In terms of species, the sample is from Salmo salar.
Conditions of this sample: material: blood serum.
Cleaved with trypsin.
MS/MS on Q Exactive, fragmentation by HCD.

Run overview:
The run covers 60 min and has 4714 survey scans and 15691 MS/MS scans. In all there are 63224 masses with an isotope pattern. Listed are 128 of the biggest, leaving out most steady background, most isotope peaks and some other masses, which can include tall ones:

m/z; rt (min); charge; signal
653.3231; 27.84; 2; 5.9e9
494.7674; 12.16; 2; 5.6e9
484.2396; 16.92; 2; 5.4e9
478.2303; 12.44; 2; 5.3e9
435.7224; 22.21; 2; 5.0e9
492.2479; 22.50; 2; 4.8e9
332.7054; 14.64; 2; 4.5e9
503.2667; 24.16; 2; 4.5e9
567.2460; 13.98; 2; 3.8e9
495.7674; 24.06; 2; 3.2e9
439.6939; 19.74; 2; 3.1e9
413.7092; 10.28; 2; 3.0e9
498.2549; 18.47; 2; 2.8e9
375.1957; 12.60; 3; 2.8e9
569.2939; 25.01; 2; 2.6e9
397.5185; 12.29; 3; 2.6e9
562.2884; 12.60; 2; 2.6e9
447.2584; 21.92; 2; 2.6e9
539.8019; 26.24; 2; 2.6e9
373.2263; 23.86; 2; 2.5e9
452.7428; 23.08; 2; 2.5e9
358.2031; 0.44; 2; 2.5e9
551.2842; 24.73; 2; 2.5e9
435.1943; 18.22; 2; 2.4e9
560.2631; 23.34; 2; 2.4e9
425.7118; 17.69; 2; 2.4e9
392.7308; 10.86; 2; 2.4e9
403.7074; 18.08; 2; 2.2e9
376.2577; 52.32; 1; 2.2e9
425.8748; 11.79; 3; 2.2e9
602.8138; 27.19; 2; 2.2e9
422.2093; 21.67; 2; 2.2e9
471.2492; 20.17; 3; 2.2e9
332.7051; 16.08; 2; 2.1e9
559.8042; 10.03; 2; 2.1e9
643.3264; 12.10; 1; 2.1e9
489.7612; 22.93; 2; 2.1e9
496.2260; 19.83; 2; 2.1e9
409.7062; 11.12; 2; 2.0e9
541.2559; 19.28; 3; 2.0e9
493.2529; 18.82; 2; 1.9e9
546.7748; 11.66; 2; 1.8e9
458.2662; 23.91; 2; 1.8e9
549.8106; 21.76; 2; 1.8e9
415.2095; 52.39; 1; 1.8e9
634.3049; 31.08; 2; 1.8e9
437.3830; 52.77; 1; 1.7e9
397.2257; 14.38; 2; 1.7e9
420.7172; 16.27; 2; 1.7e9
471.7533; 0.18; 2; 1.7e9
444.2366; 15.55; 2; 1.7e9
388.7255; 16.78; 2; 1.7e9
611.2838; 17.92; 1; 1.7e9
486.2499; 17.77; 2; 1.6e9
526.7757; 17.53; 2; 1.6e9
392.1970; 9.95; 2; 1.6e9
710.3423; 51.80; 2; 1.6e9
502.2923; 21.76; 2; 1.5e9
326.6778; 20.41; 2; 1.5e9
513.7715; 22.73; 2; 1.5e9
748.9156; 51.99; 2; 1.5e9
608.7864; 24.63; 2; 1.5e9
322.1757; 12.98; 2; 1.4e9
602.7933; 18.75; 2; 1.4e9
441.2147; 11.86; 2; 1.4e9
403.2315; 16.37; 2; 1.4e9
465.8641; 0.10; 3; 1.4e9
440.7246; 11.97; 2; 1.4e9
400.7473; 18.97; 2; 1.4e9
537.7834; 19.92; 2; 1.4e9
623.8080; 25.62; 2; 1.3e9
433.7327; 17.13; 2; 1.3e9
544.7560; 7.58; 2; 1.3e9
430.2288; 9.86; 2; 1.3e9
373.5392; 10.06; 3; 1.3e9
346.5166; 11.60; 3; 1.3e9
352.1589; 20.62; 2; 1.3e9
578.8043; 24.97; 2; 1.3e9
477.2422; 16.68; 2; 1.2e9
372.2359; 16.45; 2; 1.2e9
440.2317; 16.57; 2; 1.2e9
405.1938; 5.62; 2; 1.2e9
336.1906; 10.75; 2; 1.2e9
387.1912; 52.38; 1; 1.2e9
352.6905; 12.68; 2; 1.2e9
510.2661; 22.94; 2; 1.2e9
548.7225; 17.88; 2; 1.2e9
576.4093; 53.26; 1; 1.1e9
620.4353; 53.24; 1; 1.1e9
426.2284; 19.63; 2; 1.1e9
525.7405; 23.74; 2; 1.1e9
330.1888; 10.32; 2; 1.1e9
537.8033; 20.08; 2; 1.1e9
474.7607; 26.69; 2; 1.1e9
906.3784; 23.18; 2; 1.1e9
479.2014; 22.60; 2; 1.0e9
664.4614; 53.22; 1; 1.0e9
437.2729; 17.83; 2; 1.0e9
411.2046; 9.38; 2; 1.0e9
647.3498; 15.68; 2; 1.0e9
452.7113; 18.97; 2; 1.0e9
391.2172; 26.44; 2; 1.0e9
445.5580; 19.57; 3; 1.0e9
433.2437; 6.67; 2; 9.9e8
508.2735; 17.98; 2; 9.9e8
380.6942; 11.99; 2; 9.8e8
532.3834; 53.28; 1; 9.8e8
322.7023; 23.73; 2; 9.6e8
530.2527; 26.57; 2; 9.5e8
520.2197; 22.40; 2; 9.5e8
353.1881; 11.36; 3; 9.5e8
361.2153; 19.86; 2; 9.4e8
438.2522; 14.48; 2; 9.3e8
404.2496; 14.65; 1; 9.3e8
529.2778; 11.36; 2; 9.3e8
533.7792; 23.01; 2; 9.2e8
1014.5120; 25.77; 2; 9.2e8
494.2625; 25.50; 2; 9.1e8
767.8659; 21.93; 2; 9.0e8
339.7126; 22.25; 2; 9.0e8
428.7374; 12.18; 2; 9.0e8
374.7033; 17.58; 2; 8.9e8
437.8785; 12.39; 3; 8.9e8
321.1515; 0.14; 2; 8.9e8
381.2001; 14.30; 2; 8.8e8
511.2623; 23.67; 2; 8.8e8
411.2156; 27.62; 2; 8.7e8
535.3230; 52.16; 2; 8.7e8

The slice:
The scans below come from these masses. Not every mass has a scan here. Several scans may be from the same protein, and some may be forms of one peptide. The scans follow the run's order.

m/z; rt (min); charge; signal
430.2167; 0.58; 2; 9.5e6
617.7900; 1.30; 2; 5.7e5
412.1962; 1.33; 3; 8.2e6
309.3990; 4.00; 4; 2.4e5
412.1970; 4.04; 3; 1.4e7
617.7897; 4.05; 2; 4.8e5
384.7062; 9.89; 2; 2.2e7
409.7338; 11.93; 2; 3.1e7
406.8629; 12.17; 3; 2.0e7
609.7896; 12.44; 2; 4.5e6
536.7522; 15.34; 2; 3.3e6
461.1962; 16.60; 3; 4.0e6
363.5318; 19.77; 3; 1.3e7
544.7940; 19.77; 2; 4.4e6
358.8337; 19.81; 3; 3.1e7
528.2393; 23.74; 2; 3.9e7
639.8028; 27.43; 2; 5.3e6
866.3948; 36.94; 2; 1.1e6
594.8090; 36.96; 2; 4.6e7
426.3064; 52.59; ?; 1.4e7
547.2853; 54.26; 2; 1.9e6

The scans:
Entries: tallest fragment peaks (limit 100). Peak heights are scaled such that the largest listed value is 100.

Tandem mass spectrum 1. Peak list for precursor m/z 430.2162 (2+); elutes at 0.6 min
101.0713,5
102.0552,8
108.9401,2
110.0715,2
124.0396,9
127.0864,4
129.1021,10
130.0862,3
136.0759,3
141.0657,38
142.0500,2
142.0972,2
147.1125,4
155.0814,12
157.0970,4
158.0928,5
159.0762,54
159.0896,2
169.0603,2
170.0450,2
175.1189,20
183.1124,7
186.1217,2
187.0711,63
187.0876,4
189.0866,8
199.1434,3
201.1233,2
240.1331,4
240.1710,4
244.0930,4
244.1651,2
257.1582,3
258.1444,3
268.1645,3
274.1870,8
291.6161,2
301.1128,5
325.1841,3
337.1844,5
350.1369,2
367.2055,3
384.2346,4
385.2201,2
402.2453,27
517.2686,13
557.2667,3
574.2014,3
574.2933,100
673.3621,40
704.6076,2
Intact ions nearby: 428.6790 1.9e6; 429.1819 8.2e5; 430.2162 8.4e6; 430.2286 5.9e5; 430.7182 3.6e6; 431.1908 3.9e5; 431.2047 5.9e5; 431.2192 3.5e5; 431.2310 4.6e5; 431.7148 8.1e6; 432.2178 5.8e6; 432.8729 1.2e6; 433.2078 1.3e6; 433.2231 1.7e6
Match: GEVGDQVR (confident)
Source protein: NAD(P)(+)--arginine ADP-ribosyltransferase (LOC106602776, A0A1S3RFN6)
Fragment assignments:
* 175.1189 = y1
* 274.1870 = y2
* 402.2453 = y3
* 517.2686 = y4
* 574.2933 = y5
* 673.3621 = y6
* 337.1844 = y6++
* 187.0711 = b2
* 158.0928 = y1-NH3
* 257.1582 = y2-NH3
* 384.2346 = y3-H2O
* 385.2201 = y3-NH3
* 557.2667 = y5-NH3
* 169.0603 = b2-H2O
* 159.0762 = a2
* 258.1444 = a3
* 129.1021 = int. VG-CO
* 157.0970 = int. VG
* 244.0930 = int. DQ
* 301.1128 = int. GDQ
* 101.0713 = immonium Q
* 102.0552 = immonium E

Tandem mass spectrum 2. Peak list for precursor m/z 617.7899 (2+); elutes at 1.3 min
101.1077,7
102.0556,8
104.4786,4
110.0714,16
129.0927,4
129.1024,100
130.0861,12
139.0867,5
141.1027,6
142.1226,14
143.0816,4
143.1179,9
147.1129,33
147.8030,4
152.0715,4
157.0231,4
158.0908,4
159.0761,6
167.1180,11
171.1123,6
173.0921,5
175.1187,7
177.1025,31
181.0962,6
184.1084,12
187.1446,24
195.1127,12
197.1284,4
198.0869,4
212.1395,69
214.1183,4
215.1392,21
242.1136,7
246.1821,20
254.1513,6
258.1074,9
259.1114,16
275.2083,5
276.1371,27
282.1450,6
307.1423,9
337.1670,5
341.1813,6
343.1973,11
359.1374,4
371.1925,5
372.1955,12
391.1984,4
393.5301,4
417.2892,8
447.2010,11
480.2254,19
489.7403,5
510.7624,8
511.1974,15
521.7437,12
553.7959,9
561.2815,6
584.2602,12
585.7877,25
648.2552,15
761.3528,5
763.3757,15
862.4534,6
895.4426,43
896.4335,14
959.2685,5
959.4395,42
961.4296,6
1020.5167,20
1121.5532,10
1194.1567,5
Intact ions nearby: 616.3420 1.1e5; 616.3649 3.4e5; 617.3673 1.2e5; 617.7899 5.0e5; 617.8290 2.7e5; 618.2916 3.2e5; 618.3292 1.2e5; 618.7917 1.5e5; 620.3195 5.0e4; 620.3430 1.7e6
Match: KM[Oxidation]PTIHGM[Oxidation]C[Carbamidomethyl]K (confident)
Source protein: Apolipoprotein B-100 isoform X1 (apobb.1, A0A1S3M8X5)
Fragment assignments:
* 147.1129 = y1
* 307.1423 = y2
* 511.1974 = y4
* 648.2552 = y5
* 761.3528 = y6
* 959.4395 = y8
* 480.2254 = y8++
* 276.1371 = b2
* 391.1984 = b7++
* 129.1024 = y1-H2O
* 130.0861 = y1-NH3
* 447.2010 = y4-CH4SO
* 584.2602 = y5-CH4SO
* 895.4426 = y8-CH4SO
* 212.1395 = b2-CH4SO
* 259.1114 = b2-NH3
* 101.1077 = a1
* 585.7877 = p-CH4SO++
* 110.0714 = immonium H

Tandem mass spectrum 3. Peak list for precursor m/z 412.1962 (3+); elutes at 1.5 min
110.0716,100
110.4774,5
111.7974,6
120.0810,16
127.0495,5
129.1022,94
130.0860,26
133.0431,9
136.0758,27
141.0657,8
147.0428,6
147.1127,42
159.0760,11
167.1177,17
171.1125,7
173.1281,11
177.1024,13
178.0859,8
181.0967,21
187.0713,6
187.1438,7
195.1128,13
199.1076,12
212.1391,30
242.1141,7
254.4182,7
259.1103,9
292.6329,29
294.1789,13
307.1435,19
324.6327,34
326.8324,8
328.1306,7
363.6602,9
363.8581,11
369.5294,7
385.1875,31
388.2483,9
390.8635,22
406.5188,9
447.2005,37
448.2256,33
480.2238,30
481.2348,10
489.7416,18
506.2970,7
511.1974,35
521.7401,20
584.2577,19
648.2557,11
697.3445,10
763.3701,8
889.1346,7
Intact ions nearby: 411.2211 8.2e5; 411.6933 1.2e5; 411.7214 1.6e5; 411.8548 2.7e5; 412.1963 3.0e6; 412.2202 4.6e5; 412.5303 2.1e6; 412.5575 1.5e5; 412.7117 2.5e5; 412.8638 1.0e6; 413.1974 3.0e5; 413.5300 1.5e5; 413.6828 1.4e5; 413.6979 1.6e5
The same neutral mass as scan 2, in a different charge state and at about the same time. The peaks in common include scan 2's y1, y2, y4, y5 and y8++.
Match: KM[Oxidation]PTIHGM[Oxidation]C[Carbamidomethyl]K (confident)
Source protein: Apolipoprotein B-100 isoform X1 (apobb.1, A0A1S3M8X5)
Fragment assignments:
* 147.1127 = y1
* 307.1435 = y2
* 511.1974 = y4
* 648.2557 = y5
* 324.6327 = y5++
* 480.2238 = y8++
* 129.1022 = y1-H2O
* 130.0860 = y1-NH3
* 447.2005 = y4-CH4SO
* 584.2577 = y5-CH4SO
* 292.6329 = y5-CH4SO++
* 697.3445 = y6-CH4SO
* 448.2256 = y8-CH4SO++
* 212.1391 = b2-CH4SO
* 259.1103 = b2-NH3
* 390.8635 = p-CH4SO+++
* 406.5188 = p-NH3+++
* 110.0716 = immonium H
* 133.0431 = immonium C(cam)

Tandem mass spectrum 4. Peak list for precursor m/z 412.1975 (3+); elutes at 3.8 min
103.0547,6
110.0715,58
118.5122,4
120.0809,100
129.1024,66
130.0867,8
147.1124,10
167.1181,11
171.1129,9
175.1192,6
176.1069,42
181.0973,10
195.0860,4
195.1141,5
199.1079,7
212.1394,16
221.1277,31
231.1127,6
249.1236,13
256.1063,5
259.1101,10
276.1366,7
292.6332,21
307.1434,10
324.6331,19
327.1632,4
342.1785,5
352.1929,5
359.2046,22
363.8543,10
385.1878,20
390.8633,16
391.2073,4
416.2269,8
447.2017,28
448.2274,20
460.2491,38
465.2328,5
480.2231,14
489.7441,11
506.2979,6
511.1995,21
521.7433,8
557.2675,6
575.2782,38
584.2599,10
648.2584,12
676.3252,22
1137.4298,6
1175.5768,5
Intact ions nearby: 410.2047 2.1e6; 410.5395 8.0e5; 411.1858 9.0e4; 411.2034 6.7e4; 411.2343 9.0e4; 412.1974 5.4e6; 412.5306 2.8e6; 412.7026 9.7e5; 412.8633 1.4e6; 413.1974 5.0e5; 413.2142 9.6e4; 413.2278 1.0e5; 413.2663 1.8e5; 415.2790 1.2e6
Same precursor as scan 3, but 2 min later. Shared peaks include that scan's y1, y2, y4, y5, y5++ and y8++.
Match: KM[Oxidation]PTIHGM[Oxidation]C[Carbamidomethyl]K (confident)
Source protein: Apolipoprotein B-100 isoform X1 (apobb.1, A0A1S3M8X5)
Fragment assignments:
* 147.1124 = y1
* 307.1434 = y2
* 511.1995 = y4
* 256.1063 = y4++
* 648.2584 = y5
* 324.6331 = y5++
* 480.2231 = y8++
* 276.1366 = b2
* 391.2073 = b7++
* 129.1024 = y1-H2O
* 130.0867 = y1-NH3
* 447.2017 = y4-CH4SO
* 584.2599 = y5-CH4SO
* 292.6332 = y5-CH4SO++
* 448.2274 = y8-CH4SO++
* 212.1394 = b2-CH4SO
* 259.1101 = b2-NH3
* 390.8633 = p-CH4SO+++
* 110.0715 = immonium H

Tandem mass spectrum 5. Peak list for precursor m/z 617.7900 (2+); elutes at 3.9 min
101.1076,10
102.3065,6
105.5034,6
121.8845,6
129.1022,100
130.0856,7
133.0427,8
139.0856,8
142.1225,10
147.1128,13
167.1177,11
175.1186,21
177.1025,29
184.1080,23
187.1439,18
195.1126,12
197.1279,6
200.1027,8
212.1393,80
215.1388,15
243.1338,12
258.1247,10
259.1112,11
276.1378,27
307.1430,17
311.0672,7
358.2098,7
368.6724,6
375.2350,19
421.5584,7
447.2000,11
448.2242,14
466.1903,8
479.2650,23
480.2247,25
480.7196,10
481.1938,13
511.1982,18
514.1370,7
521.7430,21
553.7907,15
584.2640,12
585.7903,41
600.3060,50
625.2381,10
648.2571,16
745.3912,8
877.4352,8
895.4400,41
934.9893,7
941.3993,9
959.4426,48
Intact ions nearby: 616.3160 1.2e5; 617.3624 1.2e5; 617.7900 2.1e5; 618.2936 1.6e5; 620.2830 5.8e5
Same precursor as scan 2, but 3 min later. Shared peaks include that scan's b2, y1, y2, y4, y5, y8 and y8++.
Match: KM[Oxidation]PTIHGM[Oxidation]C[Carbamidomethyl]K (confident)
Source protein: Apolipoprotein B-100 isoform X1 (apobb.1, A0A1S3M8X5)
Fragment assignments:
* 147.1128 = y1
* 307.1430 = y2
* 511.1982 = y4
* 648.2571 = y5
* 959.4426 = y8
* 480.2247 = y8++
* 276.1378 = b2
* 129.1022 = y1-H2O
* 130.0856 = y1-NH3
* 447.2000 = y4-CH4SO
* 584.2640 = y5-CH4SO
* 895.4400 = y8-CH4SO
* 448.2242 = y8-CH4SO++
* 212.1393 = b2-CH4SO
* 258.1247 = b2-H2O
* 259.1112 = b2-NH3
* 101.1076 = a1
* 585.7903 = p-CH4SO++
* 133.0427 = immonium C(cam)

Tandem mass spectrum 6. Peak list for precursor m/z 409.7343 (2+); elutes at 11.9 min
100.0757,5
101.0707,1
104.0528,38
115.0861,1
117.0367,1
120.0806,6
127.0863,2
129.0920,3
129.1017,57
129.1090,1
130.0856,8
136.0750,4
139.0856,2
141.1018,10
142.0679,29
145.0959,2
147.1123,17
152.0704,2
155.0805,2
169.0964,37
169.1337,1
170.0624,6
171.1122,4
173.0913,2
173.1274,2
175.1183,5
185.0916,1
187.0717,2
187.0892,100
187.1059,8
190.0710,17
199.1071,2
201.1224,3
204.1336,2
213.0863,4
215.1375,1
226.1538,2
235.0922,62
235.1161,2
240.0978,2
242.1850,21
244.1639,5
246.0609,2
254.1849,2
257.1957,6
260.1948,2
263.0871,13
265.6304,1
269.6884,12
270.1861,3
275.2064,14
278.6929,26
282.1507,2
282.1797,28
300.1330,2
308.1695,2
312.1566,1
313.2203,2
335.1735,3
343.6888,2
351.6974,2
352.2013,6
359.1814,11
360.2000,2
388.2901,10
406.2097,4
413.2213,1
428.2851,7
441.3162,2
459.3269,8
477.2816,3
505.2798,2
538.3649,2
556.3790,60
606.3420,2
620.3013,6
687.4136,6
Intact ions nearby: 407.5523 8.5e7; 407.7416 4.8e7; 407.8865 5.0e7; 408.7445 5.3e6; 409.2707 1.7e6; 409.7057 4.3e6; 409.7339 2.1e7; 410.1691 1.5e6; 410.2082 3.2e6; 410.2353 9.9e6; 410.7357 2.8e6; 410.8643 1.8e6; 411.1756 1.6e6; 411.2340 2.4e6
Match: MMPALKK (confident)
Source protein: Apolipoprotein B-100 isoform X1 (apobb.1, A0A1S3M8X5)
Fragment assignments:
* 147.1123 = y1
* 275.2064 = y2
* 388.2901 = y3
* 459.3269 = y4
* 556.3790 = y5
* 278.6929 = y5++
* 687.4136 = y6
* 263.0871 = b2
* 129.1017 = y1-H2O
* 130.0856 = y1-NH3
* 257.1957 = y2-H2O
* 441.3162 = y4-H2O
* 235.0922 = a2
* 282.1797 = int. PAL
* 313.2203 = int. ALK
* 413.2213 = int. MPAL
* 104.0528 = immonium M
Likely interfering peptide: TPDVAMGK/2 at m/z 409.71, with b2 199.1071, y2 204.1336, y3 335.1735, y4 406.2097, y5 505.2798, y6 620.3013

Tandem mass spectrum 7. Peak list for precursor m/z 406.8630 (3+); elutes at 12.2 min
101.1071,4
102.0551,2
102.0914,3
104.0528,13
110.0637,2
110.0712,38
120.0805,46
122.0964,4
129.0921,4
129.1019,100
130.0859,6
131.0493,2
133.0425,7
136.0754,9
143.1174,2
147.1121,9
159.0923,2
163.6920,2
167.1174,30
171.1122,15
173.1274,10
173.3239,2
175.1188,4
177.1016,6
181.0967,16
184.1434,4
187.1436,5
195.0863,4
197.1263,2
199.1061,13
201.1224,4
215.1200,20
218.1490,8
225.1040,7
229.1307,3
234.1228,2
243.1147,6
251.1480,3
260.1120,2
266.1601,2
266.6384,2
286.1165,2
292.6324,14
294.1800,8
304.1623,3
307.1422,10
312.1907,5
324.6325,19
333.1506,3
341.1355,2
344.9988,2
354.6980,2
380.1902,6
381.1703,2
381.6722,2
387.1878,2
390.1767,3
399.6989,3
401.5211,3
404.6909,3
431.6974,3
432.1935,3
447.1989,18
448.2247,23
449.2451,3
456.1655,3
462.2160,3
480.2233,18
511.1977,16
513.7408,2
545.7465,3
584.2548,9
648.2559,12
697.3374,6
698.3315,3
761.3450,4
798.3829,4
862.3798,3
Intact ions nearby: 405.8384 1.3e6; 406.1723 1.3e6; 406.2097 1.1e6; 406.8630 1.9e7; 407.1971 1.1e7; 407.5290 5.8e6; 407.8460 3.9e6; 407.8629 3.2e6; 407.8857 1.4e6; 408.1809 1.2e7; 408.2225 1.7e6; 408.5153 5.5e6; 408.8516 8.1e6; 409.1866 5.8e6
Relative to scan 2, the neutral mass is about 16.00 Da lighter. Recurring here: scan 2's y1, y2, y4, y5, y6 and y8++.
Match: KMPTIHGM[Oxidation]C[Carbamidomethyl]K (confident)
Source protein: Apolipoprotein B-100 isoform X1 (apobb.1, A0A1S3M8X5)
Fragment assignments:
* 147.1121 = y1
* 307.1422 = y2
* 511.1977 = y4
* 648.2559 = y5
* 324.6325 = y5++
* 761.3450 = y6
* 381.1703 = y6++
* 862.3798 = y7
* 431.6974 = y7++
* 480.2233 = y8++
* 545.7465 = y9++
* 354.6980 = b6++
* 129.1019 = y1-H2O
* 130.0859 = y1-NH3
* 390.1767 = y3-CH4SO
* 447.1989 = y4-CH4SO
* 584.2548 = y5-CH4SO
* 292.6324 = y5-CH4SO++
* 697.3374 = y6-CH4SO
* 399.6989 = y7-CH4SO++
* 448.2247 = y8-CH4SO++
* 513.7408 = y9-CH4SO++
* 243.1147 = b2-NH3
* 101.1071 = a1
* 294.1800 = int. PTI-H2O
* 312.1907 = int. PTI
* 449.2451 = int. PTIH
* 104.0528 = immonium M
* 110.0712 = immonium H
* 133.0425 = immonium C(cam)

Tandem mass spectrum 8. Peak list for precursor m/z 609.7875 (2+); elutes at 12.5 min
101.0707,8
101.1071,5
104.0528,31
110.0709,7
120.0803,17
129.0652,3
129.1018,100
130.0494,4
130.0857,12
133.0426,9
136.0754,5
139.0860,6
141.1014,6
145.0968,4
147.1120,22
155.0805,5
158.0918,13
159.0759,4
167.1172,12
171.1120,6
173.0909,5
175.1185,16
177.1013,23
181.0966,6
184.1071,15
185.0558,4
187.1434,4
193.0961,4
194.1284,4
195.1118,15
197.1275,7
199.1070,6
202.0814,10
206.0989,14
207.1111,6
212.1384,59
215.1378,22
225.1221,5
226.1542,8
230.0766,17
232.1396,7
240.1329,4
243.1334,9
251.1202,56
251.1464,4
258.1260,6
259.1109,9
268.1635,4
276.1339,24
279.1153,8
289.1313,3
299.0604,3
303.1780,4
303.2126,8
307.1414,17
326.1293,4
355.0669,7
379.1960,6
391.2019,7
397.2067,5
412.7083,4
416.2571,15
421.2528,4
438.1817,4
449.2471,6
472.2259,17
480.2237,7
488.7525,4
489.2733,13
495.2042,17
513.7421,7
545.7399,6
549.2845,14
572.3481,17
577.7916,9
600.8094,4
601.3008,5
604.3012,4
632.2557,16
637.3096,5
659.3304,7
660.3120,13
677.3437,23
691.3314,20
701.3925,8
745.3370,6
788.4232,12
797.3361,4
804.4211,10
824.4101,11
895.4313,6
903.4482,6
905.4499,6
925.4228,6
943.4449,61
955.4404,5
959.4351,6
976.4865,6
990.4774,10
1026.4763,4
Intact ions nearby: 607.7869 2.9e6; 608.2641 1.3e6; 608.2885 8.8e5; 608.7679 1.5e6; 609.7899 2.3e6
Same neutral mass as scan 7, at another charge and at about the same time. A modification may sit on another residue here, which would move the fragments between the two sites. The peaks in common include scan 7's y1, y2 and y9++.
Match: KM[Oxidation]PTIHGMC[Carbamidomethyl]K (fairly confident)
Source protein: Apolipoprotein B-100 isoform X1 (apobb.1, A0A1S3M8X5)
Fragment assignments:
* 147.1120 = y1
* 307.1414 = y2
* 438.1817 = y3
* 495.2042 = y4
* 632.2557 = y5
* 745.3370 = y6
* 943.4449 = y8
* 472.2259 = y8++
* 545.7399 = y9++
* 276.1339 = b2
* 391.2019 = b7++
* 129.1018 = y1-H2O
* 130.0857 = y1-NH3
* 289.1313 = y2-H2O
* 925.4228 = y8-H2O
* 1026.4763 = y9-CH4SO
* 513.7421 = y9-CH4SO++
* 212.1384 = b2-CH4SO
* 258.1260 = b2-H2O
* 259.1109 = b2-NH3
* 101.1071 = a1
* 577.7916 = p-CH4SO++
* 449.2471 = int. PTIH
* 637.3096 = int. PTIHGM
* 104.0528 = immonium M
* 110.0709 = immonium H
* 133.0426 = immonium C(cam)

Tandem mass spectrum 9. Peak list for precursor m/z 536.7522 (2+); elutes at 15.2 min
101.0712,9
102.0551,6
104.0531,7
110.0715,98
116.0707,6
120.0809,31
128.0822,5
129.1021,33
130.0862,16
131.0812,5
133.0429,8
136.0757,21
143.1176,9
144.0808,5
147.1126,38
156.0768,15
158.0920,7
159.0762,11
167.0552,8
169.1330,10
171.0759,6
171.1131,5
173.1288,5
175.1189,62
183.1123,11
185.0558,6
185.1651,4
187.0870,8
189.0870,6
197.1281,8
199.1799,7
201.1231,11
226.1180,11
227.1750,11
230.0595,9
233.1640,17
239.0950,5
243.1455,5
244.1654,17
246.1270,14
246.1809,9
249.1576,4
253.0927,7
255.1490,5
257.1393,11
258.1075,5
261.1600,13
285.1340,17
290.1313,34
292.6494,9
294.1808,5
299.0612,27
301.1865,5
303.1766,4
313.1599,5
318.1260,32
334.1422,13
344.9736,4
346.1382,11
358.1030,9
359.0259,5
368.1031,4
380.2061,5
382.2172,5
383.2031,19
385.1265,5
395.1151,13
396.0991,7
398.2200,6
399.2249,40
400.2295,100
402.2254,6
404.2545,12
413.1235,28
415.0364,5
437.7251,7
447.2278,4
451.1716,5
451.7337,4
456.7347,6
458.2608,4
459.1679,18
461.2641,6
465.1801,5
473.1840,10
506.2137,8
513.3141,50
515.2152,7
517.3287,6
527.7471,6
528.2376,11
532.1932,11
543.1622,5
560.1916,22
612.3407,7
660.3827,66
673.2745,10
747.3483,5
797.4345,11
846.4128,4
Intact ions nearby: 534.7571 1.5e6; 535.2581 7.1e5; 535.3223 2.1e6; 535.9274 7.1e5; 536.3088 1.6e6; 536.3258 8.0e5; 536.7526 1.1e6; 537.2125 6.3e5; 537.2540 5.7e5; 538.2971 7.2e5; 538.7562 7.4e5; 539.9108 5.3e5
Match: C[Carbamidomethyl]DHFIPQR (confident)
Source protein: Apolipoprotein B-100 isoform X1 (apobb.1, A0A1S3M8X5)
Fragment assignments:
* 175.1189 = y1
* 303.1766 = y2
* 400.2295 = y3
* 513.3141 = y4
* 660.3827 = y5
* 797.4345 = y6
* 399.2249 = y6++
* 456.7347 = y7++
* 413.1235 = b3
* 560.1916 = b4
* 673.2745 = b5
* 158.0920 = y1-NH3
* 382.2172 = y3-H2O
* 383.2031 = y3-NH3
* 395.1151 = b3-H2O
* 133.0429 = a1
* 385.1265 = a3
* 532.1932 = a4
* 527.7471 = p-H2O++
* 528.2376 = p-NH3++
* 226.1180 = int. PQ
* 233.1640 = int. FI-CO
* 253.0927 = int. DH
* 257.1393 = int. HF-CO
* 261.1600 = int. FI
* 285.1340 = int. HF
* 398.2200 = int. HFI
* 101.0712 = immonium Q
* 110.0715 = immonium H
* 120.0809 = immonium F

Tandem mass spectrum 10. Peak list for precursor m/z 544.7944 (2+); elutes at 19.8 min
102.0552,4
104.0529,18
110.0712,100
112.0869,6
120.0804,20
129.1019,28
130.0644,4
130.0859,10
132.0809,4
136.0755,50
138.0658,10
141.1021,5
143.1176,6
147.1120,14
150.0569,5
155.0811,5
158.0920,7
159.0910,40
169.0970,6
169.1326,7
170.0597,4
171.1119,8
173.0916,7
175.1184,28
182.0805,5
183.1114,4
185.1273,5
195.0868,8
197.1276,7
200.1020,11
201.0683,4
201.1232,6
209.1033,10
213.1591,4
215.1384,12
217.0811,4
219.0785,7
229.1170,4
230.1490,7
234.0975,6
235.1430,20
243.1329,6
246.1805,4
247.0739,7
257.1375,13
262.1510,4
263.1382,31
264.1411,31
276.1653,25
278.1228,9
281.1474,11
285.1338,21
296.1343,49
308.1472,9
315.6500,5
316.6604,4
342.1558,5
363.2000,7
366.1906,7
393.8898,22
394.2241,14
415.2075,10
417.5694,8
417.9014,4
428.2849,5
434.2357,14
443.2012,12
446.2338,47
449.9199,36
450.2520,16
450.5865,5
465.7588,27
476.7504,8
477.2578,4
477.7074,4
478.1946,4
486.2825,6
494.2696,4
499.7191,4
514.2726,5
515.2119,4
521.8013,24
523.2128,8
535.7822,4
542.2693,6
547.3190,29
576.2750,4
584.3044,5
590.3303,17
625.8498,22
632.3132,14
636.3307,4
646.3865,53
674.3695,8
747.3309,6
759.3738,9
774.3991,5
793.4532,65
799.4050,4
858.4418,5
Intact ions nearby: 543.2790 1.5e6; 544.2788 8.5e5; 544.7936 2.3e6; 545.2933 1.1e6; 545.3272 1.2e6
Match: TGHFVLASTR (confident)
Source protein: NAD(P)(+)--arginine ADP-ribosyltransferase (LOC106602776, A0A1S3RFN6)
Fragment assignments:
* 175.1184 = y1
* 276.1653 = y2
* 363.2000 = y3
* 434.2357 = y4
* 547.3190 = y5
* 646.3865 = y6
* 793.4532 = y7
* 465.7588 = y8++
* 494.2696 = y9++
* 296.1343 = b3
* 443.2012 = b4
* 542.2693 = b5
* 158.0920 = y1-NH3
* 278.1228 = b3-H2O
* 415.2075 = a4
* 514.2726 = a5
* 342.1558 = int. GHF
* 110.0712 = immonium H
* 112.0869 = immonium R-NH3
* 120.0804 = immonium F

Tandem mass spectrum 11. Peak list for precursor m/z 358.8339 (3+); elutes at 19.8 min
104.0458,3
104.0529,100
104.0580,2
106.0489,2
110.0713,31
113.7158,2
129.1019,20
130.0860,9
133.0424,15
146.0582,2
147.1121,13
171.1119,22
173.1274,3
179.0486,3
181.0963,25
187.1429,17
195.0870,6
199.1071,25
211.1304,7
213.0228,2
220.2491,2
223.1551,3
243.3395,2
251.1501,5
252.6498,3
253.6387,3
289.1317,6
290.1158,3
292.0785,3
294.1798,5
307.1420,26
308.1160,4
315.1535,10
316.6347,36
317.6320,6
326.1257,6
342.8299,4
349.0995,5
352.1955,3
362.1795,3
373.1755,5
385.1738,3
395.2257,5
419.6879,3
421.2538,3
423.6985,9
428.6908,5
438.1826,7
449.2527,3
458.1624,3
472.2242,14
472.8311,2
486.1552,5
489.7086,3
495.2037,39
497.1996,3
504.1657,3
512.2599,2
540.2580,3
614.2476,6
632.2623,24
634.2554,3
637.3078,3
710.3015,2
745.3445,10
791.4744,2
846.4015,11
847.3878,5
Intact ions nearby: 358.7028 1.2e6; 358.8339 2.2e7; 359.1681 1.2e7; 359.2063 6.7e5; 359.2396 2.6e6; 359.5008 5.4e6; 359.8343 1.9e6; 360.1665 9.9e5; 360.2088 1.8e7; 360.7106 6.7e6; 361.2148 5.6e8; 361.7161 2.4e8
Relative to scan 8, the neutral mass is about 144.08 Da lighter. The peaks in common include scan 8's y1, y2, y3, y4, y5, y6 and y8++.
Match: MPTIHGMC[Carbamidomethyl]K (confident)
Source protein: Apolipoprotein B-100 isoform X1 (apobb.1, A0A1S3M8X5)
Fragment assignments:
* 147.1121 = y1
* 307.1420 = y2
* 438.1826 = y3
* 495.2037 = y4
* 632.2623 = y5
* 316.6347 = y5++
* 745.3445 = y6
* 373.1755 = y6++
* 423.6985 = y7++
* 472.2242 = y8++
* 315.1535 = y8+++
* 637.3078 = b6
* 129.1019 = y1-H2O
* 130.0860 = y1-NH3
* 289.1317 = y2-H2O
* 290.1158 = y2-NH3
* 171.1119 = int. PT-CO
* 181.0963 = int. PT-H2O
* 195.0870 = int. HG
* 199.1071 = int. PT
* 223.1551 = int. IH-CO
* 251.1501 = int. IH
* 292.0785 = int. MC[Carbamidomethyl]
* 326.1257 = int. HGM
* 349.0995 = int. GMC[Carbamidomethyl]
* 352.1955 = int. TIH
* 486.1552 = int. HGMC[Carbamidomethyl]
* 104.0529 = immonium M
* 110.0713 = immonium H
* 133.0424 = immonium C(cam)

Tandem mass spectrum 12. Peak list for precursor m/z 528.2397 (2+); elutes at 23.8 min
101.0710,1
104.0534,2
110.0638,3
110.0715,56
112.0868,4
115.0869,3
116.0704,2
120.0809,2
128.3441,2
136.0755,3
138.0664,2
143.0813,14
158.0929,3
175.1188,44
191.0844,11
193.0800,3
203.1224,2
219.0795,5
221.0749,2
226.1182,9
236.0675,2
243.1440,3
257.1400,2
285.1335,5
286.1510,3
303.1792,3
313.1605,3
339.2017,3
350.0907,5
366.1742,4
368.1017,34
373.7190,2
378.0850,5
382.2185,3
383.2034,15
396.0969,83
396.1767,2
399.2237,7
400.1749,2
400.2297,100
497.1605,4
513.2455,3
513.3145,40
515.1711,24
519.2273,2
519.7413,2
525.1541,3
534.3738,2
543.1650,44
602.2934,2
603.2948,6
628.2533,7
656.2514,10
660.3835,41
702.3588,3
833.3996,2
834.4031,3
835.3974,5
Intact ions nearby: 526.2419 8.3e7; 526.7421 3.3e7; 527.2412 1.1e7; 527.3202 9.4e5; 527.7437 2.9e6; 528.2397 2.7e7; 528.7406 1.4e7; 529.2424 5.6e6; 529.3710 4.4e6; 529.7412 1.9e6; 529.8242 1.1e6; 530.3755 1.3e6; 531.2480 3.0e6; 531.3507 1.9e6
Against scan 9, the neutral mass is about 17.03 Da lighter. Shared peaks include that scan's y1, y2, y3, y4, y5 and y6++. Moved by the same mass: that scan's b3 to 396.0969, b4 to 543.1650, b5 to 656.2514.
Match: C[Pyro-carbamidomethyl]DHFIPQR (leaning)
Source protein: Apolipoprotein B-100 isoform X1 (apobb.1, A0A1S3M8X5), if the peptide is right
Fragment assignments:
* 175.1188 = y1
* 303.1792 = y2
* 400.2297 = y3
* 513.3145 = y4
* 660.3835 = y5
* 399.2237 = y6++
* 396.0969 = b3
* 543.1650 = b4
* 656.2514 = b5
* 158.0929 = y1-NH3
* 286.1510 = y2-NH3
* 382.2185 = y3-H2O
* 383.2034 = y3-NH3
* 378.0850 = b3-H2O
* 525.1541 = b4-H2O
* 368.1017 = a3
* 515.1711 = a4
* 628.2533 = a5
* 226.1182 = int. PQ
* 257.1400 = int. HF-CO
* 285.1335 = int. HF
* 339.2017 = int. IPQ
* 513.2455 = int. DHFI
* 101.0710 = immonium Q
* 110.0715 = immonium H
* 112.0868 = immonium R-NH3
* 120.0809 = immonium F

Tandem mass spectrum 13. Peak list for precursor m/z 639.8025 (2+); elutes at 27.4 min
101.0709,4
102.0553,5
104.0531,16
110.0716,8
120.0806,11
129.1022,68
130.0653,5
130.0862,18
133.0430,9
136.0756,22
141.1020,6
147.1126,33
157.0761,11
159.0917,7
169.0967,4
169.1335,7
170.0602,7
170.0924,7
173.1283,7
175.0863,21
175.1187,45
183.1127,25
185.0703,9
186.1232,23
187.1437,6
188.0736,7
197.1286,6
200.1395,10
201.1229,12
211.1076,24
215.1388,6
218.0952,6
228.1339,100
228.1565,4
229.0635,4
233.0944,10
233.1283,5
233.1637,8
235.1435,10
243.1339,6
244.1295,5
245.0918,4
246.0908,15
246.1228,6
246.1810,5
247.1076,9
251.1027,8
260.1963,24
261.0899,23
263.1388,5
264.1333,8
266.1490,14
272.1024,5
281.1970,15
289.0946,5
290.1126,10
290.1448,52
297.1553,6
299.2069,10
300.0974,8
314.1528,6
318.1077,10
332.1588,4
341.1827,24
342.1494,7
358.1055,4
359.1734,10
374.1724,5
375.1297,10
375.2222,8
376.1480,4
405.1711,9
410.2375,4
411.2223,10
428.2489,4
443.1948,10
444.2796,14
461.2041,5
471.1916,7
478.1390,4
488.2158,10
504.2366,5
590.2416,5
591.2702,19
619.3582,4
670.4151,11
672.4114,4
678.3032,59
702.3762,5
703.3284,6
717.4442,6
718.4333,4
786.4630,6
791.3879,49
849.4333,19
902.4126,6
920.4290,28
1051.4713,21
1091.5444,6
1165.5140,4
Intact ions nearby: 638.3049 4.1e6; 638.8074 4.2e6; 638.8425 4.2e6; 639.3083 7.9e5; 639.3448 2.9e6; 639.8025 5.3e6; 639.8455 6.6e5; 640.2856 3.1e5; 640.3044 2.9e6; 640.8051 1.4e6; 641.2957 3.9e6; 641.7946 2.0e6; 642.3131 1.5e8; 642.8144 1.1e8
Match: LNMELSSVDDR (confident)
Source protein: NAD(P)(+)--arginine ADP-ribosyltransferase (LOC106602776, A0A1S3RFN6)
Fragment assignments:
* 175.1187 = y1
* 290.1448 = y2
* 405.1711 = y3
* 504.2366 = y4
* 591.2702 = y5
* 678.3032 = y6
* 791.3879 = y7
* 920.4290 = y8
* 1051.4713 = y9
* 1165.5140 = y10
* 228.1339 = b2
* 359.1734 = b3
* 488.2158 = b4
* 902.4126 = y8-H2O
* 211.1076 = b2-NH3
* 342.1494 = b3-NH3
* 471.1916 = b4-NH3
* 200.1395 = a2
* 374.1724 = int. MEL
* 375.1297 = int. NME
* 461.2041 = int. MELS
* 102.0553 = immonium E
* 104.0531 = immonium M

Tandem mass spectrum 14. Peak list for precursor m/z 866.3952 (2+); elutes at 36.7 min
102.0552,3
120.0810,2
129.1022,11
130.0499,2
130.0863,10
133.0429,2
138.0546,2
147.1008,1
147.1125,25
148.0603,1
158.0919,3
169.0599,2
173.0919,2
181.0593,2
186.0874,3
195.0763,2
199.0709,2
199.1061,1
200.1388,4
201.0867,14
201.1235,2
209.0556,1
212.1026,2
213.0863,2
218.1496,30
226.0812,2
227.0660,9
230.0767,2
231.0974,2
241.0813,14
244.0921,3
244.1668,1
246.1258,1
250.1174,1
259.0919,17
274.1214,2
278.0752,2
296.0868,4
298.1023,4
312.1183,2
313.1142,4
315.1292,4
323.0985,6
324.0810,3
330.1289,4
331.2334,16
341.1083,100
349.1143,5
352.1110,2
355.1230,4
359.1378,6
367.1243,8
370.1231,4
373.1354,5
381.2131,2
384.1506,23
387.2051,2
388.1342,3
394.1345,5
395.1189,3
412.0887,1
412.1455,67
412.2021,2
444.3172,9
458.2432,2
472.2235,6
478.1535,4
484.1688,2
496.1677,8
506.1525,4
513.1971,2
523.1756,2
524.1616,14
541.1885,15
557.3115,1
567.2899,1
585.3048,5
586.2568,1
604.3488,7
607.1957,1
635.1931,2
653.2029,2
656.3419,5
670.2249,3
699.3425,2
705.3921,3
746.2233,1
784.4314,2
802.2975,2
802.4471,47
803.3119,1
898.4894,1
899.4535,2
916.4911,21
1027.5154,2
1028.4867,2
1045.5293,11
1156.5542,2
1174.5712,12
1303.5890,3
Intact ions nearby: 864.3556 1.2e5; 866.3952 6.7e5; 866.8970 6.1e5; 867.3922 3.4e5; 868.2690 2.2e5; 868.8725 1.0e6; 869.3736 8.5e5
Match: QDNAEEENPTC[Carbamidomethyl]LLAK (fairly confident)
Source protein: Apolipoprotein B-100 isoform X1 (apobb.1, A0A1S3M8X5)
Fragment assignments:
* 147.1125 = y1
* 218.1496 = y2
* 331.2334 = y3
* 444.3172 = y4
* 604.3488 = y5
* 705.3921 = y6
* 802.4471 = y7
* 916.4911 = y8
* 1045.5293 = y9
* 1174.5712 = y10
* 244.0921 = b2
* 129.1022 = y1-H2O
* 130.0863 = y1-NH3
* 200.1388 = y2-H2O
* 201.1235 = y2-NH3
* 784.4314 = y7-H2O
* 1027.5154 = y9-H2O
* 1156.5542 = y10-H2O
* 226.0812 = b2-H2O
* 227.0660 = b2-NH3
* 341.1083 = b3-NH3
* 412.1455 = b4-NH3
* 541.1885 = b5-NH3
* 670.2249 = b6-NH3
* 158.0919 = int. NA-CO
* 173.0919 = int. AE-CO
* 186.0874 = int. NA
* 199.1061 = int. PT
* 201.0867 = int. AE
* 212.1026 = int. NP
* 230.0767 = int. DN
* 231.0974 = int. EE-CO
* 241.0813 = int. EE-H2O
* 246.1258 = int. C[Carbamidomethyl]L-CO
* 259.0919 = int. EE
* 274.1214 = int. C[Carbamidomethyl]L
* 312.1183 = int. AEE-H2O
* 315.1292 = int. NAE
* 330.1289 = int. AEE
* 355.1230 = int. EEN-H2O
* 359.1378 = int. PTC[Carbamidomethyl]
* 370.1231 = int. EEE-H2O
* 373.1354 = int. EEN
* 387.2051 = int. C[Carbamidomethyl]LL
* 388.1342 = int. EEE
* 458.2432 = int. C[Carbamidomethyl]LLA
* 472.2235 = int. PTC[Carbamidomethyl]L
* 585.3048 = int. PTC[Carbamidomethyl]LL
* 656.3419 = int. PTC[Carbamidomethyl]LLA
* 102.0552 = immonium E
* 133.0429 = immonium C(cam)

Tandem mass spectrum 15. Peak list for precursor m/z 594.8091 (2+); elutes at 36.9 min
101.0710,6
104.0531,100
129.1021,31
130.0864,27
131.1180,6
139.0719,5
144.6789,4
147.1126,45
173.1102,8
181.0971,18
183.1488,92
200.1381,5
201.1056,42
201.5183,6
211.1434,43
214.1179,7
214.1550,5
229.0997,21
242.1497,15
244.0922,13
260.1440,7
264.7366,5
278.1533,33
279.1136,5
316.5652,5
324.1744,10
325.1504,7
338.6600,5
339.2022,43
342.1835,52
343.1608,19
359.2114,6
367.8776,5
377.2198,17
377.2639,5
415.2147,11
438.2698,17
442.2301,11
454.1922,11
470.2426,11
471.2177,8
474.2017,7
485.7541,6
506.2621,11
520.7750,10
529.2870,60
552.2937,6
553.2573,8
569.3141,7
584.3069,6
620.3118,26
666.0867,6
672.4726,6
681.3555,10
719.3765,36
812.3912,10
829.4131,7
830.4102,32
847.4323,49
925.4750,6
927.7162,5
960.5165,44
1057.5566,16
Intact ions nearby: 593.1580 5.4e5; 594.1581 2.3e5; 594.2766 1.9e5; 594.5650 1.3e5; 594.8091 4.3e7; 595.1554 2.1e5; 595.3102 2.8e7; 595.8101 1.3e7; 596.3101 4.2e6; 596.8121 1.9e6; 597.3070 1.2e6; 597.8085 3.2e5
Match: MPLQVNEVMK (confident)
Source protein: Apolipoprotein B-100 isoform X1 (apobb.1, A0A1S3M8X5)
Fragment assignments:
* 147.1126 = y1
* 278.1533 = y2
* 377.2198 = y3
* 506.2621 = y4
* 620.3118 = y5
* 719.3765 = y6
* 847.4323 = y7
* 960.5165 = y8
* 1057.5566 = y9
* 529.2870 = y9++
* 229.0997 = b2
* 342.1835 = b3
* 470.2426 = b4
* 569.3141 = b5
* 812.3912 = b7
* 129.1021 = y1-H2O
* 130.0864 = y1-NH3
* 260.1440 = y2-H2O
* 359.2114 = y3-H2O
* 829.4131 = y7-H2O
* 830.4102 = y7-NH3
* 415.2147 = y7-H2O++
* 520.7750 = y9-NH3++
* 324.1744 = b3-H2O
* 201.1056 = a2
* 183.1488 = int. PL-CO
* 211.1434 = int. PL
* 214.1179 = int. VN
* 214.1550 = int. LQ-CO
* 242.1497 = int. LQ
* 244.0922 = int. NE
* 325.1504 = int. VNE-H2O
* 339.2022 = int. PLQ
* 343.1608 = int. VNE
* 438.2698 = int. PLQV
* 442.2301 = int. VNEV
* 471.2177 = int. QVNE
* 474.2017 = int. NEVM
* 681.3555 = int. PLQVNE
* 101.0710 = immonium Q
* 104.0531 = immonium M

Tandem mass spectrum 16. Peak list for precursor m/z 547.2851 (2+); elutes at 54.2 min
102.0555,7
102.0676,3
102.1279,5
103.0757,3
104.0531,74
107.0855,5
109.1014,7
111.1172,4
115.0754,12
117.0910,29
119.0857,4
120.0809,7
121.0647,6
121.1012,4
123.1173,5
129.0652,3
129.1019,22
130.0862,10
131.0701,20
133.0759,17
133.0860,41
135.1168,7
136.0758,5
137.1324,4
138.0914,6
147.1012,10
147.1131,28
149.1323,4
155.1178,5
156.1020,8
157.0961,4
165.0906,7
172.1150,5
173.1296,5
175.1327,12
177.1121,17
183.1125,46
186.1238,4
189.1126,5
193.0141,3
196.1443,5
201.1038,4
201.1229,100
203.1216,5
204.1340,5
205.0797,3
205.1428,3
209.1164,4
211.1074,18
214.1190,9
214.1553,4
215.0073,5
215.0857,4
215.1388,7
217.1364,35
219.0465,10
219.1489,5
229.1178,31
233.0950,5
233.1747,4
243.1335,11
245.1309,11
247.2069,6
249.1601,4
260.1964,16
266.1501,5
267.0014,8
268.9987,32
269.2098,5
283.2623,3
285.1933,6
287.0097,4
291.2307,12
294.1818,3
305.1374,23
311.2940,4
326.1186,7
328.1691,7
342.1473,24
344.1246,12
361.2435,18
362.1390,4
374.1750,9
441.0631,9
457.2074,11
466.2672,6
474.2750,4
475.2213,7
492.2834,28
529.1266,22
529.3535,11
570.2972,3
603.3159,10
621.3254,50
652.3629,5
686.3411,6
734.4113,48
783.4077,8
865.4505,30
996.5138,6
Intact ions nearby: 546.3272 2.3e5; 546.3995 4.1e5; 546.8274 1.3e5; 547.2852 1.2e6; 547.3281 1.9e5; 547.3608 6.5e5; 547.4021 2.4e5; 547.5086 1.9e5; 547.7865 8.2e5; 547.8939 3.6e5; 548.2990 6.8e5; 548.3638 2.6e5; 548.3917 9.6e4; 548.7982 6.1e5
Match: EVMLEMTLK (confident)
Source protein: Apolipoprotein B-100 isoform X1 (apobb.1, A0A1S3M8X5)
Fragment assignments:
* 147.1131 = y1
* 260.1964 = y2
* 361.2435 = y3
* 492.2834 = y4
* 621.3254 = y5
* 734.4113 = y6
* 865.4505 = y7
* 229.1178 = b2
* 129.1019 = y1-H2O
* 130.0862 = y1-NH3
* 474.2750 = y4-H2O
* 603.3159 = y5-H2O
* 211.1074 = b2-H2O
* 342.1473 = b3-H2O
* 102.0555 = a1
* 201.1229 = a2
* 215.0857 = int. MT-H2O
* 215.1388 = int. TL
* 217.1364 = int. ML-CO
* 233.0950 = int. MT
* 243.1335 = int. LE
* 245.1309 = int. ML
* 344.1246 = int. EMT-H2O
* 362.1390 = int. EMT
* 374.1750 = int. MLE
* 475.2213 = int. LEMT
* 104.0531 = immonium M

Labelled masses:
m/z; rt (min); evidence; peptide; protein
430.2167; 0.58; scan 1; GEVGDQVR; NAD(P)(+)--arginine ADP-ribosyltransferase (A0A1S3RFN6)
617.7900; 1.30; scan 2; KM[Oxidation]PTIHGM[Oxidation]C[Carbamidomethyl]K; apobb.1
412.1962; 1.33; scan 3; KM[Oxidation]PTIHGM[Oxidation]C[Carbamidomethyl]K; apobb.1
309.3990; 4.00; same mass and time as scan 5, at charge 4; KM[Oxidation]PTIHGM[Oxidation]C[Carbamidomethyl]K; apobb.1
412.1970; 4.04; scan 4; KM[Oxidation]PTIHGM[Oxidation]C[Carbamidomethyl]K; apobb.1
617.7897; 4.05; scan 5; KM[Oxidation]PTIHGM[Oxidation]C[Carbamidomethyl]K; apobb.1
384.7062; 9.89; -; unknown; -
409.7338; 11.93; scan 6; MMPALKK; apobb.1
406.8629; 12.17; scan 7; KMPTIHGM[Oxidation]C[Carbamidomethyl]K; apobb.1
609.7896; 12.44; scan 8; KM[Oxidation]PTIHGMC[Carbamidomethyl]K; apobb.1
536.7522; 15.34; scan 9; C[Carbamidomethyl]DHFIPQR; apobb.1
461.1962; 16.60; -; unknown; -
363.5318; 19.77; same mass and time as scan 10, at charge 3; TGHFVLASTR; NAD(P)(+)--arginine ADP-ribosyltransferase (A0A1S3RFN6)
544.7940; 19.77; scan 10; TGHFVLASTR; NAD(P)(+)--arginine ADP-ribosyltransferase (A0A1S3RFN6)
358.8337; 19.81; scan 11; MPTIHGMC[Carbamidomethyl]K; apobb.1
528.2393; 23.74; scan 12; C[Pyro-carbamidomethyl]DHFIPQR (uncertain); apobb.1, if the peptide is right
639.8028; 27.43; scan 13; LNMELSSVDDR; NAD(P)(+)--arginine ADP-ribosyltransferase (A0A1S3RFN6)
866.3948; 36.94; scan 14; QDNAEEENPTC[Carbamidomethyl]LLAK; apobb.1
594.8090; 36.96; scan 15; MPLQVNEVMK; apobb.1
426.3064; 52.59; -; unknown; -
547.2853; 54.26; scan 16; EVMLEMTLK; apobb.1

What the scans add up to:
- Scans 1, 10 and 13: 3 peptides of NAD(P)(+)--arginine ADP-ribosyltransferase (LOC106602776, A0A1S3RFN6). These scans cover residues 32-42 and 174-191 of its 272 residues.
- Scans 2, 3, 4, 5, 6, 7, 8, 9, 11, 14, 15 and 16: 7 peptides of Apolipoprotein B-100 isoform X1 (apobb.1, A0A1S3M8X5). These scans cover residues 21-35, 167-176, 200-207, 642-650, 697-706 and 708-714 of its 3630 residues. Scan 12 may belong here too.